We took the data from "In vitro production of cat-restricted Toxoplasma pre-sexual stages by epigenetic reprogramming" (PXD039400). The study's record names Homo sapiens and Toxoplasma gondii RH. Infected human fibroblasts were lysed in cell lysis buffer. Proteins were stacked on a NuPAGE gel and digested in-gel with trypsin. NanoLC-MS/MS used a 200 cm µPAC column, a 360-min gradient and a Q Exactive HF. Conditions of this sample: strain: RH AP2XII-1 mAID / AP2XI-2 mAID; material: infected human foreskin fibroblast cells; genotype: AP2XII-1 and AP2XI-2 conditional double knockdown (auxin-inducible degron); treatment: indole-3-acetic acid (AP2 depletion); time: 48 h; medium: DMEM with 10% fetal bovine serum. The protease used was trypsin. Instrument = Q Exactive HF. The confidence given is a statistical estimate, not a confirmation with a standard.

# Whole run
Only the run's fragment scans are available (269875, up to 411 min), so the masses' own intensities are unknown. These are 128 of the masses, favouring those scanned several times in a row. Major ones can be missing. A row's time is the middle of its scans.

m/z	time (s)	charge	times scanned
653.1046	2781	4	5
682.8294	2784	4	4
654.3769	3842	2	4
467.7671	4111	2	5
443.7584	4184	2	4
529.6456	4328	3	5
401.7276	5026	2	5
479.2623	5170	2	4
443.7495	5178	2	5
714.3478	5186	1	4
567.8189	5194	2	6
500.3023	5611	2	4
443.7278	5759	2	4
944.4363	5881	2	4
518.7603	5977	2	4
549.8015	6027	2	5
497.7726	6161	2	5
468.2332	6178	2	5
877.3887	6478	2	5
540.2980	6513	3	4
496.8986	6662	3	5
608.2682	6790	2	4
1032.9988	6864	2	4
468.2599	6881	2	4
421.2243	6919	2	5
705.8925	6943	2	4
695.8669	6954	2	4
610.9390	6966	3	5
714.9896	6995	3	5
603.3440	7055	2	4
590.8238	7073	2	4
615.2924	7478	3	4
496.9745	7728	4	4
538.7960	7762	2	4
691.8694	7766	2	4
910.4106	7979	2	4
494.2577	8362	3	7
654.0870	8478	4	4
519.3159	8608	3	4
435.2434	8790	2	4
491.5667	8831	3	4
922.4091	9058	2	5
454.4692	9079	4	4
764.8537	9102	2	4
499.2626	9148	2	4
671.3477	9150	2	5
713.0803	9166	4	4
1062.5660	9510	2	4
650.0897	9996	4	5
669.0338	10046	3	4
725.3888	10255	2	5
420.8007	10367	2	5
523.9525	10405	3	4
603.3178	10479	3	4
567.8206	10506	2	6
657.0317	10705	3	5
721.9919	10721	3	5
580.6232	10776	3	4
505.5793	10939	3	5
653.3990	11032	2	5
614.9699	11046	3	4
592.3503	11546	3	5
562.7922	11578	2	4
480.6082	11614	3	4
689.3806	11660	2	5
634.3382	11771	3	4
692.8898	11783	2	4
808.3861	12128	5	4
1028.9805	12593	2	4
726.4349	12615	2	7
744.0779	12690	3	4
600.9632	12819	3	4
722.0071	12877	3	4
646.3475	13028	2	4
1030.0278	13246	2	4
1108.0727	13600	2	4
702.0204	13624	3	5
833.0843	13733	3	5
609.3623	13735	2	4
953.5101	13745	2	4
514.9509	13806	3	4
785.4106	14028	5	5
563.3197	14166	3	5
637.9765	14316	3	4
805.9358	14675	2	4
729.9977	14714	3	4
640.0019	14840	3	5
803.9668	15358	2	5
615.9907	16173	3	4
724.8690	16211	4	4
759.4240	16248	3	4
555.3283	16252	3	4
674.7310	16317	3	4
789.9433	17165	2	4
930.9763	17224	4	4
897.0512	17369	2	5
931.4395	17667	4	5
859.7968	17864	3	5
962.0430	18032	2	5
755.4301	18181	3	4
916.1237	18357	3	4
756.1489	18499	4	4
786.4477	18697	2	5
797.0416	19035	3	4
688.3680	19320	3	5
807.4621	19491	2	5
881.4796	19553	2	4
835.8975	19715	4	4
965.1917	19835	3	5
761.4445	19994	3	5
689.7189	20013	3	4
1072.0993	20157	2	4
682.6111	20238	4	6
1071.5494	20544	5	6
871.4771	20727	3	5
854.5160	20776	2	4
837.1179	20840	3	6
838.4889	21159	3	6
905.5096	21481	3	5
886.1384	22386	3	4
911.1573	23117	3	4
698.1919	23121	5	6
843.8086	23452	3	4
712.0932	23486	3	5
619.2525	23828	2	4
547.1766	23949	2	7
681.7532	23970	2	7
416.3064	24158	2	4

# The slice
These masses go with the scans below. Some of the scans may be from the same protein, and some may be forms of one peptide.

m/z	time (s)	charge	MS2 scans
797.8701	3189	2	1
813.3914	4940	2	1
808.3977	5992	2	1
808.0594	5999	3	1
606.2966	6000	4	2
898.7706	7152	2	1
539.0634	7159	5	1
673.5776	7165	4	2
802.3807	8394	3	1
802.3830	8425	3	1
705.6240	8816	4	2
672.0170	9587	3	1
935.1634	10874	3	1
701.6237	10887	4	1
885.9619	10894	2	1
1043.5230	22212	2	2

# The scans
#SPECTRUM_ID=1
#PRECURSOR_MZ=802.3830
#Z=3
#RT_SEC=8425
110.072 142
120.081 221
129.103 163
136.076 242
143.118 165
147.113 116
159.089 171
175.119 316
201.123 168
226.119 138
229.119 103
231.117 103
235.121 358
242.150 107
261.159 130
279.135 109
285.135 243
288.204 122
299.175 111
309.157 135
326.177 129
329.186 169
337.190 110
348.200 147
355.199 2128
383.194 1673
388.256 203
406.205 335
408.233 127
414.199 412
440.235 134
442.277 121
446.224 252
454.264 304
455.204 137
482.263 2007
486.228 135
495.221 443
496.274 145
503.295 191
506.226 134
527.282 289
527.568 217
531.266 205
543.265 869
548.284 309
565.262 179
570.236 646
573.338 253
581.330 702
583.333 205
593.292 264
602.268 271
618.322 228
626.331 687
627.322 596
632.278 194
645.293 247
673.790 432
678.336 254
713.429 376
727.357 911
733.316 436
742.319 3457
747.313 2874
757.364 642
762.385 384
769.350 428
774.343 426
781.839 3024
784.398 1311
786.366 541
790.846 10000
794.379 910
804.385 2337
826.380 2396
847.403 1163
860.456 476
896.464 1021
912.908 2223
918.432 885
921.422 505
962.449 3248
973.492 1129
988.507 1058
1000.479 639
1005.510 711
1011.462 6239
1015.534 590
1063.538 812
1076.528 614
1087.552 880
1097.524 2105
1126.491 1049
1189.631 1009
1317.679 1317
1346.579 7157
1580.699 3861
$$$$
Top hit: [Gln->pyro-Glu]-QTGIVVMLPHGYDGQGPEHSSGR
Confidence: near certain, 99%
Fragment ions: 110.072: imm(H); 136.076: imm(Y); 175.119: y1; 231.117: int VM; 235.121: int PH; 355.199: a4; 383.194: b4; 406.205: y4; 454.264: a5; 455.204: int PHGY; 482.263: b5; 543.265: y5; 570.236: int PHGYD; 581.330: b6; 673.790: y13^2+; 733.316: y14-H2O^2+; 742.319: y14^2+; 769.350: y7; 781.839: y15-H2O^2+; 790.846: y15^2+; 826.380: y8; 912.908: y17^2+; 962.449: y18^2+; 1000.479: b19^2+; 1011.462: y10; 1126.491: y11; 1346.579: y13; 1580.699: y15

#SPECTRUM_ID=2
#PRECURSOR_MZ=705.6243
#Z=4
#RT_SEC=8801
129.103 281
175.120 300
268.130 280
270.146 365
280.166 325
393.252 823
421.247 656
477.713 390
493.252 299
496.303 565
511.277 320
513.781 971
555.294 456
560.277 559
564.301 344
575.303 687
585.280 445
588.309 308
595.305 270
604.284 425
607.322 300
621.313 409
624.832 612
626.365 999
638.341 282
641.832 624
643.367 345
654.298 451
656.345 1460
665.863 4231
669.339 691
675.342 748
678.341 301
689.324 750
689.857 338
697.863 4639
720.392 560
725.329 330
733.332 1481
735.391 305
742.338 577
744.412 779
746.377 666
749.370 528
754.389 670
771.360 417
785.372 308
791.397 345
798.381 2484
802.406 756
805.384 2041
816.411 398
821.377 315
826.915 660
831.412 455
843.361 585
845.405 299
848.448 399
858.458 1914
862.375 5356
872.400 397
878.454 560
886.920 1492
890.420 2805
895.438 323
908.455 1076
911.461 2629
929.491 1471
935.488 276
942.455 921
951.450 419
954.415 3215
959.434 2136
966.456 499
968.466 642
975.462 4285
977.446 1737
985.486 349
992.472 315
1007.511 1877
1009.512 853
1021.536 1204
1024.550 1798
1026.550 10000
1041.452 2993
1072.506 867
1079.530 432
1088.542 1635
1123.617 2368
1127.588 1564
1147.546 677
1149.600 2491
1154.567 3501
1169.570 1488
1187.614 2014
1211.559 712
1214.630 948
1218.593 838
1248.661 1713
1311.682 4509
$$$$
Top hit: SSIIQQHNLQVIM[Oxidation]PSTPANTFHALR
Confidence: near certain, 99%
Fragment ions: 175.120: y1; 270.146: b3-H2O; 493.252: int QHNL; 496.303: y4; 511.277: b9^2+; 513.781: y9^2+; 555.294: y10-H2O^2+; 564.301: y10^2+; 575.303: b10^2+; 624.832: b11^2+; 643.367: y5; 656.345: y12^2+; 744.412: y6; 746.377: b13-NH3^2+; 858.458: y7; 908.455: b8; 929.491: y8; 1009.512: y9-NH3; 1021.536: b9; 1026.550: y9; 1127.588: y10; 1149.600: b10; 1214.630: y11; 1248.661: b11; 1311.682: y12

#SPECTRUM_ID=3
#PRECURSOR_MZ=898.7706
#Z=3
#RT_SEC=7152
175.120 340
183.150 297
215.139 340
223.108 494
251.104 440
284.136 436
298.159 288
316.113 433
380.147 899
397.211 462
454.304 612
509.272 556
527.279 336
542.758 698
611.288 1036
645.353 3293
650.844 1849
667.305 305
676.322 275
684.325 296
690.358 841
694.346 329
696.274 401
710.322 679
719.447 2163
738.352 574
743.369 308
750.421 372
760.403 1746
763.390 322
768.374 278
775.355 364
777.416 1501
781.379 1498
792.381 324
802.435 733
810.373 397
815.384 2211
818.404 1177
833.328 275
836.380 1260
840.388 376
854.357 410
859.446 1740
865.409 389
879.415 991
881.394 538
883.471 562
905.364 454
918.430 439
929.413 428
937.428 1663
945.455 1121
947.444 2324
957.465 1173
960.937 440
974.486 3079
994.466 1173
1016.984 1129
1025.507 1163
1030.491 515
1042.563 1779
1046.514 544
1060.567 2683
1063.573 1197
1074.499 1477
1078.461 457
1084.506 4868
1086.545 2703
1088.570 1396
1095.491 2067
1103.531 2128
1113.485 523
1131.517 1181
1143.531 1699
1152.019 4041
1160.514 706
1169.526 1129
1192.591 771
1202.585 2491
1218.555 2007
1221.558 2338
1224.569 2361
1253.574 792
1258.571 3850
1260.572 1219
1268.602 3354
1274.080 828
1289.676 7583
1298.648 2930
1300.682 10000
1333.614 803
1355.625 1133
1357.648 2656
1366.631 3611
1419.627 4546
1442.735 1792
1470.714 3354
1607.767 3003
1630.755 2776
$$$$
Top hit: ILQLC[Carbamidomethyl]DDREDVIHHENWELEK via the M+3 peak
Confidence: near certain, 99%
Fragment ions: 542.758: y8^2+; 611.288: y9^2+; 743.369: b6; 818.404: y6; 840.388: b7-H2O; 937.428: b15^2+; 947.444: y7; 994.466: b16^2+; 1084.506: y8; 1143.531: b9; 1152.019: b18^2+; 1160.514: y18-NH3^2+; 1221.558: y9; 1224.569: y19-NH3^2+; 1258.571: b10; 1357.648: b11; 1442.735: a12; 1470.714: b12; 1607.767: b13

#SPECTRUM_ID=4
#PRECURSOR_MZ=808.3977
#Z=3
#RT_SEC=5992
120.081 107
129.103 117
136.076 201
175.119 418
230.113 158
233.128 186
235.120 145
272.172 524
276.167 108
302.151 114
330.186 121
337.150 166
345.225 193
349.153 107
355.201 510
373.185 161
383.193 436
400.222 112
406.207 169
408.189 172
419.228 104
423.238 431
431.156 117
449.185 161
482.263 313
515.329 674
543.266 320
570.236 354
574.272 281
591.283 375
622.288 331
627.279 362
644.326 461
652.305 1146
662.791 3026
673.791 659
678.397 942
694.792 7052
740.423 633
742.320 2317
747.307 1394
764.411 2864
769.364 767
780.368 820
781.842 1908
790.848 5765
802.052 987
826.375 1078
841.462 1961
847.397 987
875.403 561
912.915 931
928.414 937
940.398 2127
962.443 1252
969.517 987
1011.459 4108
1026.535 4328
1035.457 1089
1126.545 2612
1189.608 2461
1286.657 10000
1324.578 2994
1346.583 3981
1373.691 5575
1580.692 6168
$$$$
Top hit: QTGIVVMLPHGYDGQGPEHSSGR via the M+1 peak
Confidence: near certain, 99%
Fragment ions: 136.076: imm(Y); 175.119: y1; 230.113: b2; 302.151: y3-NH3; 330.186: int VVM; 383.193: b4-NH3; 400.222: b4; 406.207: y4; 482.263: b5-NH3; 543.266: y5; 570.236: int PHGYD; 673.791: y13^2+; 742.320: y14^2+; 769.364: y7; 781.842: y15-H2O^2+; 790.848: y15^2+; 802.052: prec-H2O^3+; 826.375: y8; 847.397: y16^2+; 912.915: y17^2+; 962.443: y18^2+; 1011.459: y10; 1346.583: y13; 1580.692: y15

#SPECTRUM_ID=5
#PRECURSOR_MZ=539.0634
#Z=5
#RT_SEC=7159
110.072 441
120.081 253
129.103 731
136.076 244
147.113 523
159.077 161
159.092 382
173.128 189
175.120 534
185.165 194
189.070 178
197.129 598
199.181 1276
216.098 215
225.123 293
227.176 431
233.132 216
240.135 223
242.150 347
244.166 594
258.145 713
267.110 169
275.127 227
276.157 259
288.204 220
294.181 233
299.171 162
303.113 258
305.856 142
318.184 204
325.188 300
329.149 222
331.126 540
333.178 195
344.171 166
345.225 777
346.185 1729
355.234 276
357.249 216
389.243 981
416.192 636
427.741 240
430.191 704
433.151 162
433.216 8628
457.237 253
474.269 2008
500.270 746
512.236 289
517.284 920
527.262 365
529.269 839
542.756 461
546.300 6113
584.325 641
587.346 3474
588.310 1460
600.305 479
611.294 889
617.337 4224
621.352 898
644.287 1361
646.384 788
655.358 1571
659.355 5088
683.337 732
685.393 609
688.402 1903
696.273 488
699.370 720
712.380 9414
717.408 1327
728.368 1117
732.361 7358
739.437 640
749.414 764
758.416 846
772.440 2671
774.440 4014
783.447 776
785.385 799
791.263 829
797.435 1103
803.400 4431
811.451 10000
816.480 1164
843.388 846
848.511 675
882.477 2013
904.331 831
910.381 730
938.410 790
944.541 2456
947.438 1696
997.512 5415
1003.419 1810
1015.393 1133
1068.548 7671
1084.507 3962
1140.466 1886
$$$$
Top hit: ILQLC[Carbamidomethyl]DDREDVIHHENWELEK
Confidence: very likely, 90%
Fragment ions: 110.072: imm(H); 129.103: y1-H2O; 147.113: y1; 159.092: imm(W); 199.181: a2; 227.176: b2; 258.145: y2-H2O; 276.157: y2; 344.171: y5-NH3^2+; 355.234: b3; 389.243: y3; 500.270: y4-H2O; 542.756: y8^2+; 611.294: y9^2+; 947.438: y7; 1084.507: y8
Looks chimeric with: KPTWAAGVADALSGNR, 3+, precursor 538.62. Ions: 175.120: y1; 346.185: y3; 433.216: y4; 546.300: y5; 617.337: y6; 655.358: b6; 712.380: b7; 732.361: y7; 803.400: y8; 811.451: b8; 997.512: b10; 1068.548: b11

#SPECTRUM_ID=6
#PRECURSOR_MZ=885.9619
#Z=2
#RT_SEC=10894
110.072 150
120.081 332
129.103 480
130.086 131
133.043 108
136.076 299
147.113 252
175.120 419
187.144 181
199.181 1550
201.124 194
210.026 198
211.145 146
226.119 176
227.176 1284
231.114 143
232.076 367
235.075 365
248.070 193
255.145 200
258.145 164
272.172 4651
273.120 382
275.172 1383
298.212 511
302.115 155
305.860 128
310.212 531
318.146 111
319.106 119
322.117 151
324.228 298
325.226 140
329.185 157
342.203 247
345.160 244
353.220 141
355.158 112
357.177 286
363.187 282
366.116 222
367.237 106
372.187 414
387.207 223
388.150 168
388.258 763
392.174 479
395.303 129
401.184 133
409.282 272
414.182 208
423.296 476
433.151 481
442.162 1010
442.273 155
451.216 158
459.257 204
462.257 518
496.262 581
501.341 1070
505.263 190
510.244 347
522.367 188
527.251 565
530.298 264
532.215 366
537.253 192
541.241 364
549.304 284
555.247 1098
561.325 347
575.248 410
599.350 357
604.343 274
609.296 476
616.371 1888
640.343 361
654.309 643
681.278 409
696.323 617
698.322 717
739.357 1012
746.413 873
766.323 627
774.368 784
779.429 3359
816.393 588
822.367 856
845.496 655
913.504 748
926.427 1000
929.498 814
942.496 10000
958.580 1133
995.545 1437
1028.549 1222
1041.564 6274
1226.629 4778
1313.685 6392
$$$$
Top hit: LIAC[Carbamidomethyl]SGQVYYDLIAGK
Confidence: near certain, 99%
Fragment ions: 129.103: y1-H2O; 130.086: y1-NH3; 133.043: imm(C(cam)); 136.076: imm(Y); 147.113: y1; 199.181: a2; 227.176: b2; 232.076: int AC[Carbamidomethyl]; 248.070: int C[Carbamidomethyl]S; 258.145: y3-NH3; 273.120: int SGQ; 275.172: y3; 298.212: b3; 319.106: int AC[Carbamidomethyl]S; 342.203: int DLI; 345.160: int IAC[Carbamidomethyl]; 372.187: int SGQV; 388.258: y4; 433.151: int C[Carbamidomethyl]SGQ; 442.162: int YYD; 501.341: y5; 505.263: int YDLI; 555.247: int YYDL; 616.371: y6; 779.429: y7; 942.496: y8; 1041.564: y9; 1226.629: y11; 1313.685: y12

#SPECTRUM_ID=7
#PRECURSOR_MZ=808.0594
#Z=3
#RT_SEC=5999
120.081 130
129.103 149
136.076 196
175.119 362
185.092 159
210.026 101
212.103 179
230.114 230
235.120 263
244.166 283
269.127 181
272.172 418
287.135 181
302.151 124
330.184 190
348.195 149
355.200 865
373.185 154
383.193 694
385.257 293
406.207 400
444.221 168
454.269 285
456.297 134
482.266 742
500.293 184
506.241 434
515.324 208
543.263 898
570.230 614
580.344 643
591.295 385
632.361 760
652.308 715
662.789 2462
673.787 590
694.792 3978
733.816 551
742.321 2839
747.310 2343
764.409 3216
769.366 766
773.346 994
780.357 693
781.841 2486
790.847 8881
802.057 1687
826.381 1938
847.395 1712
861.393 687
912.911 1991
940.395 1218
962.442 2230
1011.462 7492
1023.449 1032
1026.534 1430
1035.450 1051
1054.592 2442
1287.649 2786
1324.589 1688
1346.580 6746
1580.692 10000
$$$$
Relative to scan 1, this peptide measures about 17.03 Da heavier. Shared peaks include scan 1's y10, y13, y13^2+, y14^2+, y15, y15^2+, y17^2+ and y18^2+.
Top hit: QTGIVVMLPHGYDGQGPEHSSGR
Confidence: near certain, 99%
Fragment ions: 136.076: imm(Y); 175.119: y1; 212.103: b2-H2O; 230.114: b2; 235.120: int PH; 269.127: b3-H2O; 287.135: b3; 302.151: y3-NH3; 330.184: int VVM; 383.193: b4-NH3; 406.207: y4; 482.266: b5-NH3; 506.241: y10^2+; 543.263: y5; 570.230: int PHGYD; 580.344: b6-H2O; 673.787: y13^2+; 733.816: y14-NH3^2+; 742.321: y14^2+; 769.366: y7; 781.841: y15-H2O^2+; 790.847: y15^2+; 802.057: prec-H2O^3+; 826.381: y8; 847.395: y16^2+; 912.911: y17^2+; 962.442: y18^2+; 1011.462: y10; 1346.580: y13; 1580.692: y15

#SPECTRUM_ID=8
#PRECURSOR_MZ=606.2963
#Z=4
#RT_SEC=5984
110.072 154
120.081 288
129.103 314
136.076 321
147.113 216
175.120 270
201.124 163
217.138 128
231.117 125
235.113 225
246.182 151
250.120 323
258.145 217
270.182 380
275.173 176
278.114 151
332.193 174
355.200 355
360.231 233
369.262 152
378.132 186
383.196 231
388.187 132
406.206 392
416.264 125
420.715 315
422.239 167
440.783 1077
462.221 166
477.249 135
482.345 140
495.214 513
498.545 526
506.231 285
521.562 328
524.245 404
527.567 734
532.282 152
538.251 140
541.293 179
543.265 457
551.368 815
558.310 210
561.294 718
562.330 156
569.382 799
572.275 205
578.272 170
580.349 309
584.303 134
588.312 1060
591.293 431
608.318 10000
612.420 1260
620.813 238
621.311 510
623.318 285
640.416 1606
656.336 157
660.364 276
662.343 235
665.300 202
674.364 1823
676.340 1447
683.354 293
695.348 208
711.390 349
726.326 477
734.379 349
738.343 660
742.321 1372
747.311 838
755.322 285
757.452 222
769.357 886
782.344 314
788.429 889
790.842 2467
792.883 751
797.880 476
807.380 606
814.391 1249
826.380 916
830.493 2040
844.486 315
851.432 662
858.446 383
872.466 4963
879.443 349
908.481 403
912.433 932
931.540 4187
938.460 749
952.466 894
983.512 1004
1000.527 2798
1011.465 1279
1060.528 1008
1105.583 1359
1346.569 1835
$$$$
Same neutral mass as scan 7, at another charge and at about the same time. The peaks in common include that scan's y5, y7, y8, y10, y10^2+, y13, y14^2+ and y15^2+.
Top hit: QTGIVVMLPHGYDGQGPEHSSGR
Confidence: very likely, 90%
Fragment ions: 110.072: imm(H); 136.076: imm(Y); 175.120: y1; 383.196: b4-NH3; 388.187: y4-H2O; 406.206: y4; 495.214: y14^3+; 506.231: y10^2+; 527.567: y15^3+; 543.265: y5; 558.310: b11-H2O^2+; 580.349: b6-H2O; 711.390: b7-H2O; 742.321: y14^2+; 769.357: y7; 782.344: y15-NH3^2+; 790.842: y15^2+; 826.380: y8; 1011.465: y10; 1346.569: y13

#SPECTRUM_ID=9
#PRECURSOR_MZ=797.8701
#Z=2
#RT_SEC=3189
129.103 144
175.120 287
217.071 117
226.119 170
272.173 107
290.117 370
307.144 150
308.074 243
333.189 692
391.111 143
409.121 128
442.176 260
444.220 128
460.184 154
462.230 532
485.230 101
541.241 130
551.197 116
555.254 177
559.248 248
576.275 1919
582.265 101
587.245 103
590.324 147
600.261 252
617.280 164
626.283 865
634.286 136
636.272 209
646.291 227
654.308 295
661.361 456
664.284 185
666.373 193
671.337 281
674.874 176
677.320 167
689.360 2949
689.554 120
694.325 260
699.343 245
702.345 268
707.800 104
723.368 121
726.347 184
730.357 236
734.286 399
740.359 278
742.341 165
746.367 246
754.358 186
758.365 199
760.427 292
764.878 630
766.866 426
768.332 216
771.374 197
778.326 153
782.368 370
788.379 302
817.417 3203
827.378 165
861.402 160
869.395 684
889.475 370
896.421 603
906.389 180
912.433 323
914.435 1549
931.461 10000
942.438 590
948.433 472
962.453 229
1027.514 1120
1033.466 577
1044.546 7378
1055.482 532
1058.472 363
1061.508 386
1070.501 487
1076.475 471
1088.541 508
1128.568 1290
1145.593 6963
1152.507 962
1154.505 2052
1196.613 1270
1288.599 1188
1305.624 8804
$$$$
Top hit: AAM[Oxidation]C[Carbamidomethyl]TLNQLNEGTR
Confidence: near certain, 99%
Fragment ions: 175.120: y1; 226.119: b3-CH4SO; 290.117: b3; 308.074: int M[Oxidation]C[Carbamidomethyl]; 333.189: y3; 391.111: int M[Oxidation]C[Carbamidomethyl]T-H2O; 409.121: int M[Oxidation]C[Carbamidomethyl]T; 444.220: y4-H2O; 462.230: y4; 551.197: b5; 559.248: y5-NH3; 576.275: y5; 664.284: b6; 689.360: y6; 778.326: b7; 817.417: y7; 906.389: b8; 914.435: y8-NH3; 931.461: y8; 1027.514: y9-NH3; 1044.546: y9; 1128.568: y10-NH3; 1145.593: y10; 1288.599: y11-NH3; 1305.624: y11

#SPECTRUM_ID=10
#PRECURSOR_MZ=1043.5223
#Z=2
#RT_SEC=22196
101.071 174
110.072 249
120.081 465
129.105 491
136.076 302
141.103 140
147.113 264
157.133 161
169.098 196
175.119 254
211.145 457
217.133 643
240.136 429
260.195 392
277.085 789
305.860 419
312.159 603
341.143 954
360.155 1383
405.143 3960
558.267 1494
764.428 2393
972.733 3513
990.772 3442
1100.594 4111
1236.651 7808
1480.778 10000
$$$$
Top hit: M[Oxidation]EQLSPFPFDLFIEDLK via the M+1 peak
Confidence: very likely, 90%
Fragment ions: 101.071: imm(Q); 120.081: imm(F); 147.113: y1; 260.195: y2; 277.085: b2; 341.143: b3-CH4SO; 360.155: int PFD; 405.143: b3; 1236.651: y10; 1480.778: y12

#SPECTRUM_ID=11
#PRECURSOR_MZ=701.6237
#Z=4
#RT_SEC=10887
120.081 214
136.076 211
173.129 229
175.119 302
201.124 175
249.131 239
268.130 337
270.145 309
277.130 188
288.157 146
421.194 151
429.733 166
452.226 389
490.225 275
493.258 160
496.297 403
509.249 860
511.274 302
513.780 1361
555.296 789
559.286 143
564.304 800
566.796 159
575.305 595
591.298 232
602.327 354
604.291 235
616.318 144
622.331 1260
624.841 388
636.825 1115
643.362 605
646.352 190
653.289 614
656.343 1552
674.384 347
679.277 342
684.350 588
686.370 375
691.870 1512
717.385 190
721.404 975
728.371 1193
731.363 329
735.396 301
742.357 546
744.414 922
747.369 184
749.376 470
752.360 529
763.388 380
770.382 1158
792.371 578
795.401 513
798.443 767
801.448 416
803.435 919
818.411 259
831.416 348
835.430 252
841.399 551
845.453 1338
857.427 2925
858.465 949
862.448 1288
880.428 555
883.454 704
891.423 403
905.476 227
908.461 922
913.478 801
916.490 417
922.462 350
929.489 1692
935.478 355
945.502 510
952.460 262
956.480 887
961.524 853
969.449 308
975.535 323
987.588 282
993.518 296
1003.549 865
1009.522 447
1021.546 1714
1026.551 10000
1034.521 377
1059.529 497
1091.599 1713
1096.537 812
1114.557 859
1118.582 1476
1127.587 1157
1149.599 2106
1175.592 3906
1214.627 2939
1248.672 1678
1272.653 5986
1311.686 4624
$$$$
Relative to scan 2, the neutral mass is about 16.00 Da lighter. Shared peaks include scan 2's y8, y9, y9^2+, y10, y10^2+, y11, y12 and y12^2+.
Top hit: SSIIQQHNLQVIMPSTPANTFHALR
Confidence: near certain, 99%
Fragment ions: 120.081: imm(F); 173.129: int SI-CO; 175.119: y1; 201.124: int SI; 270.145: b3-H2O; 288.157: b3; 429.733: y7^2+; 496.297: y4; 511.274: b9^2+; 513.780: y9^2+; 555.296: y10-H2O^2+; 564.304: y10^2+; 566.796: b10-NH3^2+; 575.305: b10^2+; 616.318: b11-NH3^2+; 624.841: b11^2+; 643.362: y5; 656.343: y12^2+; 744.414: y6; 858.465: y7; 883.454: y16-NH3^2+; 891.423: b8-NH3; 908.461: b8; 929.489: y8; 1003.549: b9-H2O; 1009.522: y9-NH3; 1021.546: b9; 1026.551: y9; 1127.587: y10; 1149.599: b10; 1214.627: y11; 1248.672: b11; 1311.686: y12

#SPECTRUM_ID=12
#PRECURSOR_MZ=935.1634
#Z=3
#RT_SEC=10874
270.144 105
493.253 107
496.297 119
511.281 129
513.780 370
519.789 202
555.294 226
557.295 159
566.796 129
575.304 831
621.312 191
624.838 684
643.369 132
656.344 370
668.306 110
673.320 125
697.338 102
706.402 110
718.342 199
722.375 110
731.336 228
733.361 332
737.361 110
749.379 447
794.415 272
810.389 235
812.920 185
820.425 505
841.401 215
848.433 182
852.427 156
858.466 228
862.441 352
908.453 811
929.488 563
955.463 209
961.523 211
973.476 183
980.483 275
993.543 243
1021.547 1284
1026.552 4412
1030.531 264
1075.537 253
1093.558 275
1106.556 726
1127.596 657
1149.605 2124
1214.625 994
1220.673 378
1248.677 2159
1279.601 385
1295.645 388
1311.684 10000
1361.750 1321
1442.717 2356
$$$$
Same neutral mass as scan 11, in a different charge state and at about the same time. Recurring here: scan 11's y7, y8, y9, y9^2+, y10, y11, y12 and y12^2+.
Top hit: SSIIQQHNLQVIMPSTPANTFHALR
Confidence: near certain, 99%
Fragment ions: 270.144: b3-H2O; 493.253: int QHNL; 496.297: y4; 511.281: b9^2+; 513.780: y9^2+; 555.294: y10-H2O^2+; 566.796: b10-NH3^2+; 575.304: b10^2+; 624.838: b11^2+; 643.369: y5; 656.344: y12^2+; 794.415: b7; 858.466: y7; 908.453: b8; 929.488: y8; 993.543: a9; 1021.547: b9; 1026.552: y9; 1030.531: b19^2+; 1127.596: y10; 1149.605: b10; 1214.625: y11; 1220.673: a11; 1248.677: b11; 1311.684: y12; 1361.750: b12; 1442.717: y13

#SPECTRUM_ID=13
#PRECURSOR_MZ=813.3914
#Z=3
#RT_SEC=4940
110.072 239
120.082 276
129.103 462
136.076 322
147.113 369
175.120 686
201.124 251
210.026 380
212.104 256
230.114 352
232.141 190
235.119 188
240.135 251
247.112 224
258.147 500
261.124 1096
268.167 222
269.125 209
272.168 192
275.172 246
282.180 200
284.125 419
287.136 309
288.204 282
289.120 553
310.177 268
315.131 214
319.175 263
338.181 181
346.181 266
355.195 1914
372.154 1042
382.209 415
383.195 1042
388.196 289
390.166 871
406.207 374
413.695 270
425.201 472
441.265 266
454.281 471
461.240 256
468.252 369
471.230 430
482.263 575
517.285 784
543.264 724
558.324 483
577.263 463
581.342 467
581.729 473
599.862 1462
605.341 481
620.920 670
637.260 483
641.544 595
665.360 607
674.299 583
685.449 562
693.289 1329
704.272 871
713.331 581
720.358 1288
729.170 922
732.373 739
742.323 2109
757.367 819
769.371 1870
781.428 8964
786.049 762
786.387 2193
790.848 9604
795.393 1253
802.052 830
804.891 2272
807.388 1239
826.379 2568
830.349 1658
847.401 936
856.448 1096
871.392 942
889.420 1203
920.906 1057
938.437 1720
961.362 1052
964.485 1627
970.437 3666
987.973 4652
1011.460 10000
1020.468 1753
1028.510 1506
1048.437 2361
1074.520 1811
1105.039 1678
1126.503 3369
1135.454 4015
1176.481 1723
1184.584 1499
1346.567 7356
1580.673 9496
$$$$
Relative to scan 7, this peptide measures about 16.00 Da heavier. Shared peaks include that scan's y7, y8, y10, y13, y14^2+, y15, y15^2+ and y16^2+. Moved by the same mass, divided by the ion's charge: scan 7's y17^2+ to 920.906, y18^2+ to 970.437.
Top hit: QTGIVVM[Oxidation]LPHGYDGQGPEHSSGR
Confidence: near certain, 99%
Fragment ions: 110.072: imm(H); 136.076: imm(Y); 175.120: y1; 212.104: b2-H2O; 230.114: b2; 232.141: y2; 235.119: int PH; 247.112: int VM[Oxidation]; 269.125: b3-H2O; 284.125: int GPE; 287.136: b3; 319.175: y3; 346.181: int VVM[Oxidation]; 382.209: b4-H2O; 383.195: b4-NH3; 388.196: y4-H2O; 406.207: y4; 413.695: y8^2+; 482.263: b5-NH3; 543.264: y5; 742.323: y14^2+; 769.371: y7; 790.848: y15^2+; 807.388: prec-H2O^3+; 826.379: y8; 847.401: y16^2+; 920.906: y17^2+; 970.437: y18^2+; 1011.460: y10; 1105.039: y21^2+; 1126.503: y11; 1346.567: y13; 1580.673: y15

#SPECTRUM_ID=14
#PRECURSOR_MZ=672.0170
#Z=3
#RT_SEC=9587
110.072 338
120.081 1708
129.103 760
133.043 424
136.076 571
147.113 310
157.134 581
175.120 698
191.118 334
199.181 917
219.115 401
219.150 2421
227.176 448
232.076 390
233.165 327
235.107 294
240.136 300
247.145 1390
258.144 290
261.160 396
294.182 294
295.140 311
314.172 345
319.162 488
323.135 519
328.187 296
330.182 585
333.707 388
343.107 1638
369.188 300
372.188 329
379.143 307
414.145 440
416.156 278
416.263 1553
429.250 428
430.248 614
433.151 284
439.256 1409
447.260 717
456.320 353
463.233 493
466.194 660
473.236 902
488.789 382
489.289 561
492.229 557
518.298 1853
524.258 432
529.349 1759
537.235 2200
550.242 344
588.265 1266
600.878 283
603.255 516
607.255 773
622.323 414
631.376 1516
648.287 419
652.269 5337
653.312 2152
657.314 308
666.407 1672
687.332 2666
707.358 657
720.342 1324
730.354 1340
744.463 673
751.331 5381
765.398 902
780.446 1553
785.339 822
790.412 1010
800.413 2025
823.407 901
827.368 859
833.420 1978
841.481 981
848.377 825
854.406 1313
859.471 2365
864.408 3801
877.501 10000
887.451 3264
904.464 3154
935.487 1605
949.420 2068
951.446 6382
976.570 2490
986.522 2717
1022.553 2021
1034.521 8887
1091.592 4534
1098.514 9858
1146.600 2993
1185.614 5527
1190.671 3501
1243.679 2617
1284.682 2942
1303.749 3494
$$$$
Against scan 6, the neutral mass is about 243.12 Da heavier. Shared peaks include that scan's b2 and y1. Moved by the same mass: scan 6's y3 to 518.298 (y5 here), y4 to 631.376 (y6 here), y5 to 744.463 (y7 here), y7 to 1022.553 (y9 here), y8 to 1185.614 (y10 here).
Top hit: LIAC[Carbamidomethyl]SGQVYYDLIAGKDK
Confidence: very likely, 90%
Fragment ions: 129.103: y1-H2O; 133.043: imm(C(cam)); 136.076: imm(Y); 147.113: y1; 199.181: a2; 227.176: b2; 429.250: y4-H2O; 430.248: y8^2+; 447.260: y4; 518.298: y5; 631.376: y6; 730.354: b7; 744.463: y7; 841.481: y8-H2O; 1022.553: y9; 1185.614: y10; 1284.682: y11
Looks chimeric with: EAC[Carbamidomethyl]AFAESEEEKLVDVPNHLAVAR, 4+, precursor 671.83. Ions: 175.120: y1; 416.263: y4; 529.349: y5; 666.407: y6; 780.446: y7; 877.501: y8; 976.570: y9; 1091.592: y10; 1190.671: y11; 1303.749: y12

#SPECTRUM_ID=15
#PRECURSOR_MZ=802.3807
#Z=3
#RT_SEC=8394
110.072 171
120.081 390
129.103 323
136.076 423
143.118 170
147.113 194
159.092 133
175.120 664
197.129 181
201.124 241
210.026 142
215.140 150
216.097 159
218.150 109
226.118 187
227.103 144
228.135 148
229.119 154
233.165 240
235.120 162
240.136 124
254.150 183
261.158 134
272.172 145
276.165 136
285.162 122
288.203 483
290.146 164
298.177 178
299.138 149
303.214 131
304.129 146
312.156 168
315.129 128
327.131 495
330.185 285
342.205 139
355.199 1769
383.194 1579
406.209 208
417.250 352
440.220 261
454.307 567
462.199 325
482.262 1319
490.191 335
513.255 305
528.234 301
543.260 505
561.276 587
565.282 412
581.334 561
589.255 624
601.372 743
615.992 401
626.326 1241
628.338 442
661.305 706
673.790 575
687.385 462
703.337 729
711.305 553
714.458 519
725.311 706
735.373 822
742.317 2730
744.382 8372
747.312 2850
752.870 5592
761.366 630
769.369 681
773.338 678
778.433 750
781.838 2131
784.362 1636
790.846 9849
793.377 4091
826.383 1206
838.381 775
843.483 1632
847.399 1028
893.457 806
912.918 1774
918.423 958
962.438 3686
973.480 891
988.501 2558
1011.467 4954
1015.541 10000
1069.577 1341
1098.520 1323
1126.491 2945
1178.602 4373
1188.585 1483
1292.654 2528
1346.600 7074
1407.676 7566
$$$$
The same precursor as scan 1. Recurring here: that scan's y8, y10, y11, y13^2+, y14^2+, y15^2+, y17^2+ and y18^2+.
Top hit: [Gln->pyro-Glu]-QTGIVVMLPHGYDGQGPEHSSGR
Confidence: near certain, 99%
Fragment ions: 110.072: imm(H); 136.076: imm(Y); 175.120: y1; 330.185: int VVM; 355.199: a4; 383.194: b4; 406.209: y4; 482.262: b5; 543.260: y5; 581.334: b6; 673.790: y13^2+; 742.317: y14^2+; 769.369: y7; 781.838: y15-H2O^2+; 790.846: y15^2+; 826.383: y8; 838.381: y16-H2O^2+; 847.399: y16^2+; 912.918: y17^2+; 962.438: y18^2+; 1011.467: y10; 1126.491: y11
Looks chimeric with: VPDNYGDEIAIELR, 2+, precursor 802.40. Ions: 197.129: b2; 288.203: y2; 312.156: b3; 417.250: y3; 601.372: y5; 714.458: y6; 1015.541: y9; 1178.602: y10; 1292.654: y11; 1407.676: y12

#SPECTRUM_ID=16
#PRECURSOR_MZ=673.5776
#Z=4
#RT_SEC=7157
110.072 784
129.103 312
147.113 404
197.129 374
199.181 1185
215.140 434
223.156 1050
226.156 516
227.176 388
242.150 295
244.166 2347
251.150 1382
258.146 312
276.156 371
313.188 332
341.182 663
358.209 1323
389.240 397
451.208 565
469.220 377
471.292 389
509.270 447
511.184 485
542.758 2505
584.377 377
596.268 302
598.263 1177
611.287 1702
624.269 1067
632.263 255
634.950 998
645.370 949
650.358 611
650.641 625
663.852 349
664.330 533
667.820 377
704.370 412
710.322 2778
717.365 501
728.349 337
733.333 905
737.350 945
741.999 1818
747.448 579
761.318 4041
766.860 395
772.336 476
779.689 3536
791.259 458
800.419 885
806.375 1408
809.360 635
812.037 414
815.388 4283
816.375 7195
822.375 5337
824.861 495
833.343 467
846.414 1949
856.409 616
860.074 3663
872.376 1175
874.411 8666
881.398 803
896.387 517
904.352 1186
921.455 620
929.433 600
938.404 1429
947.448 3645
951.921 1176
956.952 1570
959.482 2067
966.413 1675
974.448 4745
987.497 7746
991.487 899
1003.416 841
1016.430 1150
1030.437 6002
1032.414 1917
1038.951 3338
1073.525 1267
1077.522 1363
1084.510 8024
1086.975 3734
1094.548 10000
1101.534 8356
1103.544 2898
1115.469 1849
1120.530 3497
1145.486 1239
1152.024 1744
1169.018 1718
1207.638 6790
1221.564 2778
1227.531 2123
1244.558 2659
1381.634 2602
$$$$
Same neutral mass as scan 5, in a different charge state and at about the same time. The peaks in common include that scan's b2, y1, y2, y3, y7, y8, y8^2+ and y9^2+.
Top hit: ILQLC[Carbamidomethyl]DDREDVIHHENWELEK
Confidence: near certain, 99%
Fragment ions: 110.072: imm(H); 129.103: y1-H2O; 147.113: y1; 199.181: a2; 227.176: b2; 258.146: y2-H2O; 276.156: y2; 389.240: y3; 542.758: y8^2+; 611.287: y9^2+; 704.370: y5; 717.365: y11^2+; 741.999: y17^3+; 779.689: y18^3+; 822.375: y19^3+; 860.074: y20^3+; 929.433: y7-H2O; 947.448: y7; 1084.510: y8; 1152.024: b18^2+; 1221.564: y9

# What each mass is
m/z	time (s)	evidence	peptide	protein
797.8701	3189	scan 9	AAM[Oxidation]C[Carbamidomethyl]TLNQLNEGTR	2-oxoglutarate dehydrogenase, mitochondrial (A0A125YTY5)
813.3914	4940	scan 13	QTGIVVM[Oxidation]LPHGYDGQGPEHSSGR	2-oxoglutarate dehydrogenase, mitochondrial (A0A125YTY5)
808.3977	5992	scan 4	QTGIVVMLPHGYDGQGPEHSSGR via the M+1 peak	2-oxoglutarate dehydrogenase, mitochondrial (A0A125YTY5)
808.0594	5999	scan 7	QTGIVVMLPHGYDGQGPEHSSGR	2-oxoglutarate dehydrogenase, mitochondrial (A0A125YTY5)
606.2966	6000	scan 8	QTGIVVMLPHGYDGQGPEHSSGR	2-oxoglutarate dehydrogenase, mitochondrial (A0A125YTY5)
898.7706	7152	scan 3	ILQLC[Carbamidomethyl]DDREDVIHHENWELEK via the M+3 peak	2-oxoglutarate dehydrogenase, mitochondrial (A0A125YTY5)
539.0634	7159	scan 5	ILQLC[Carbamidomethyl]DDREDVIHHENWELEK	2-oxoglutarate dehydrogenase, mitochondrial (A0A125YTY5)
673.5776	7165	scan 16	ILQLC[Carbamidomethyl]DDREDVIHHENWELEK	2-oxoglutarate dehydrogenase, mitochondrial (A0A125YTY5)
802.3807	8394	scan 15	[Gln->pyro-Glu]-QTGIVVMLPHGYDGQGPEHSSGR	2-oxoglutarate dehydrogenase, mitochondrial (A0A125YTY5)
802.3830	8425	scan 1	[Gln->pyro-Glu]-QTGIVVMLPHGYDGQGPEHSSGR	2-oxoglutarate dehydrogenase, mitochondrial (A0A125YTY5)
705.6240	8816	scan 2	SSIIQQHNLQVIM[Oxidation]PSTPANTFHALR	2-oxoglutarate dehydrogenase, mitochondrial (A0A125YTY5)
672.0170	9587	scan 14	LIAC[Carbamidomethyl]SGQVYYDLIAGKDK	2-oxoglutarate dehydrogenase, mitochondrial (A0A125YTY5)
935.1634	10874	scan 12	SSIIQQHNLQVIMPSTPANTFHALR	2-oxoglutarate dehydrogenase, mitochondrial (A0A125YTY5)
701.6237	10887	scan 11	SSIIQQHNLQVIMPSTPANTFHALR	2-oxoglutarate dehydrogenase, mitochondrial (A0A125YTY5)
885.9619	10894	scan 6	LIAC[Carbamidomethyl]SGQVYYDLIAGK	2-oxoglutarate dehydrogenase, mitochondrial (A0A125YTY5)
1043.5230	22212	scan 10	M[Oxidation]EQLSPFPFDLFIEDLK via the M+1 peak	2-oxoglutarate dehydrogenase, mitochondrial (A0A125YTY5)

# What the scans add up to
- Scans 1, 2, 3, 4, 5, 6, 7, 8, 9, 10, 11, 12, 13, 14, 15 and 16: 7 peptides of 2-oxoglutarate dehydrogenase, mitochondrial (BN1205_103920, A0A125YTY5, Toxoplasma gondii). These scans cover residues 844-866, 870-915, 939-952, 970-987 and 1005-1021 of its 1116 residues.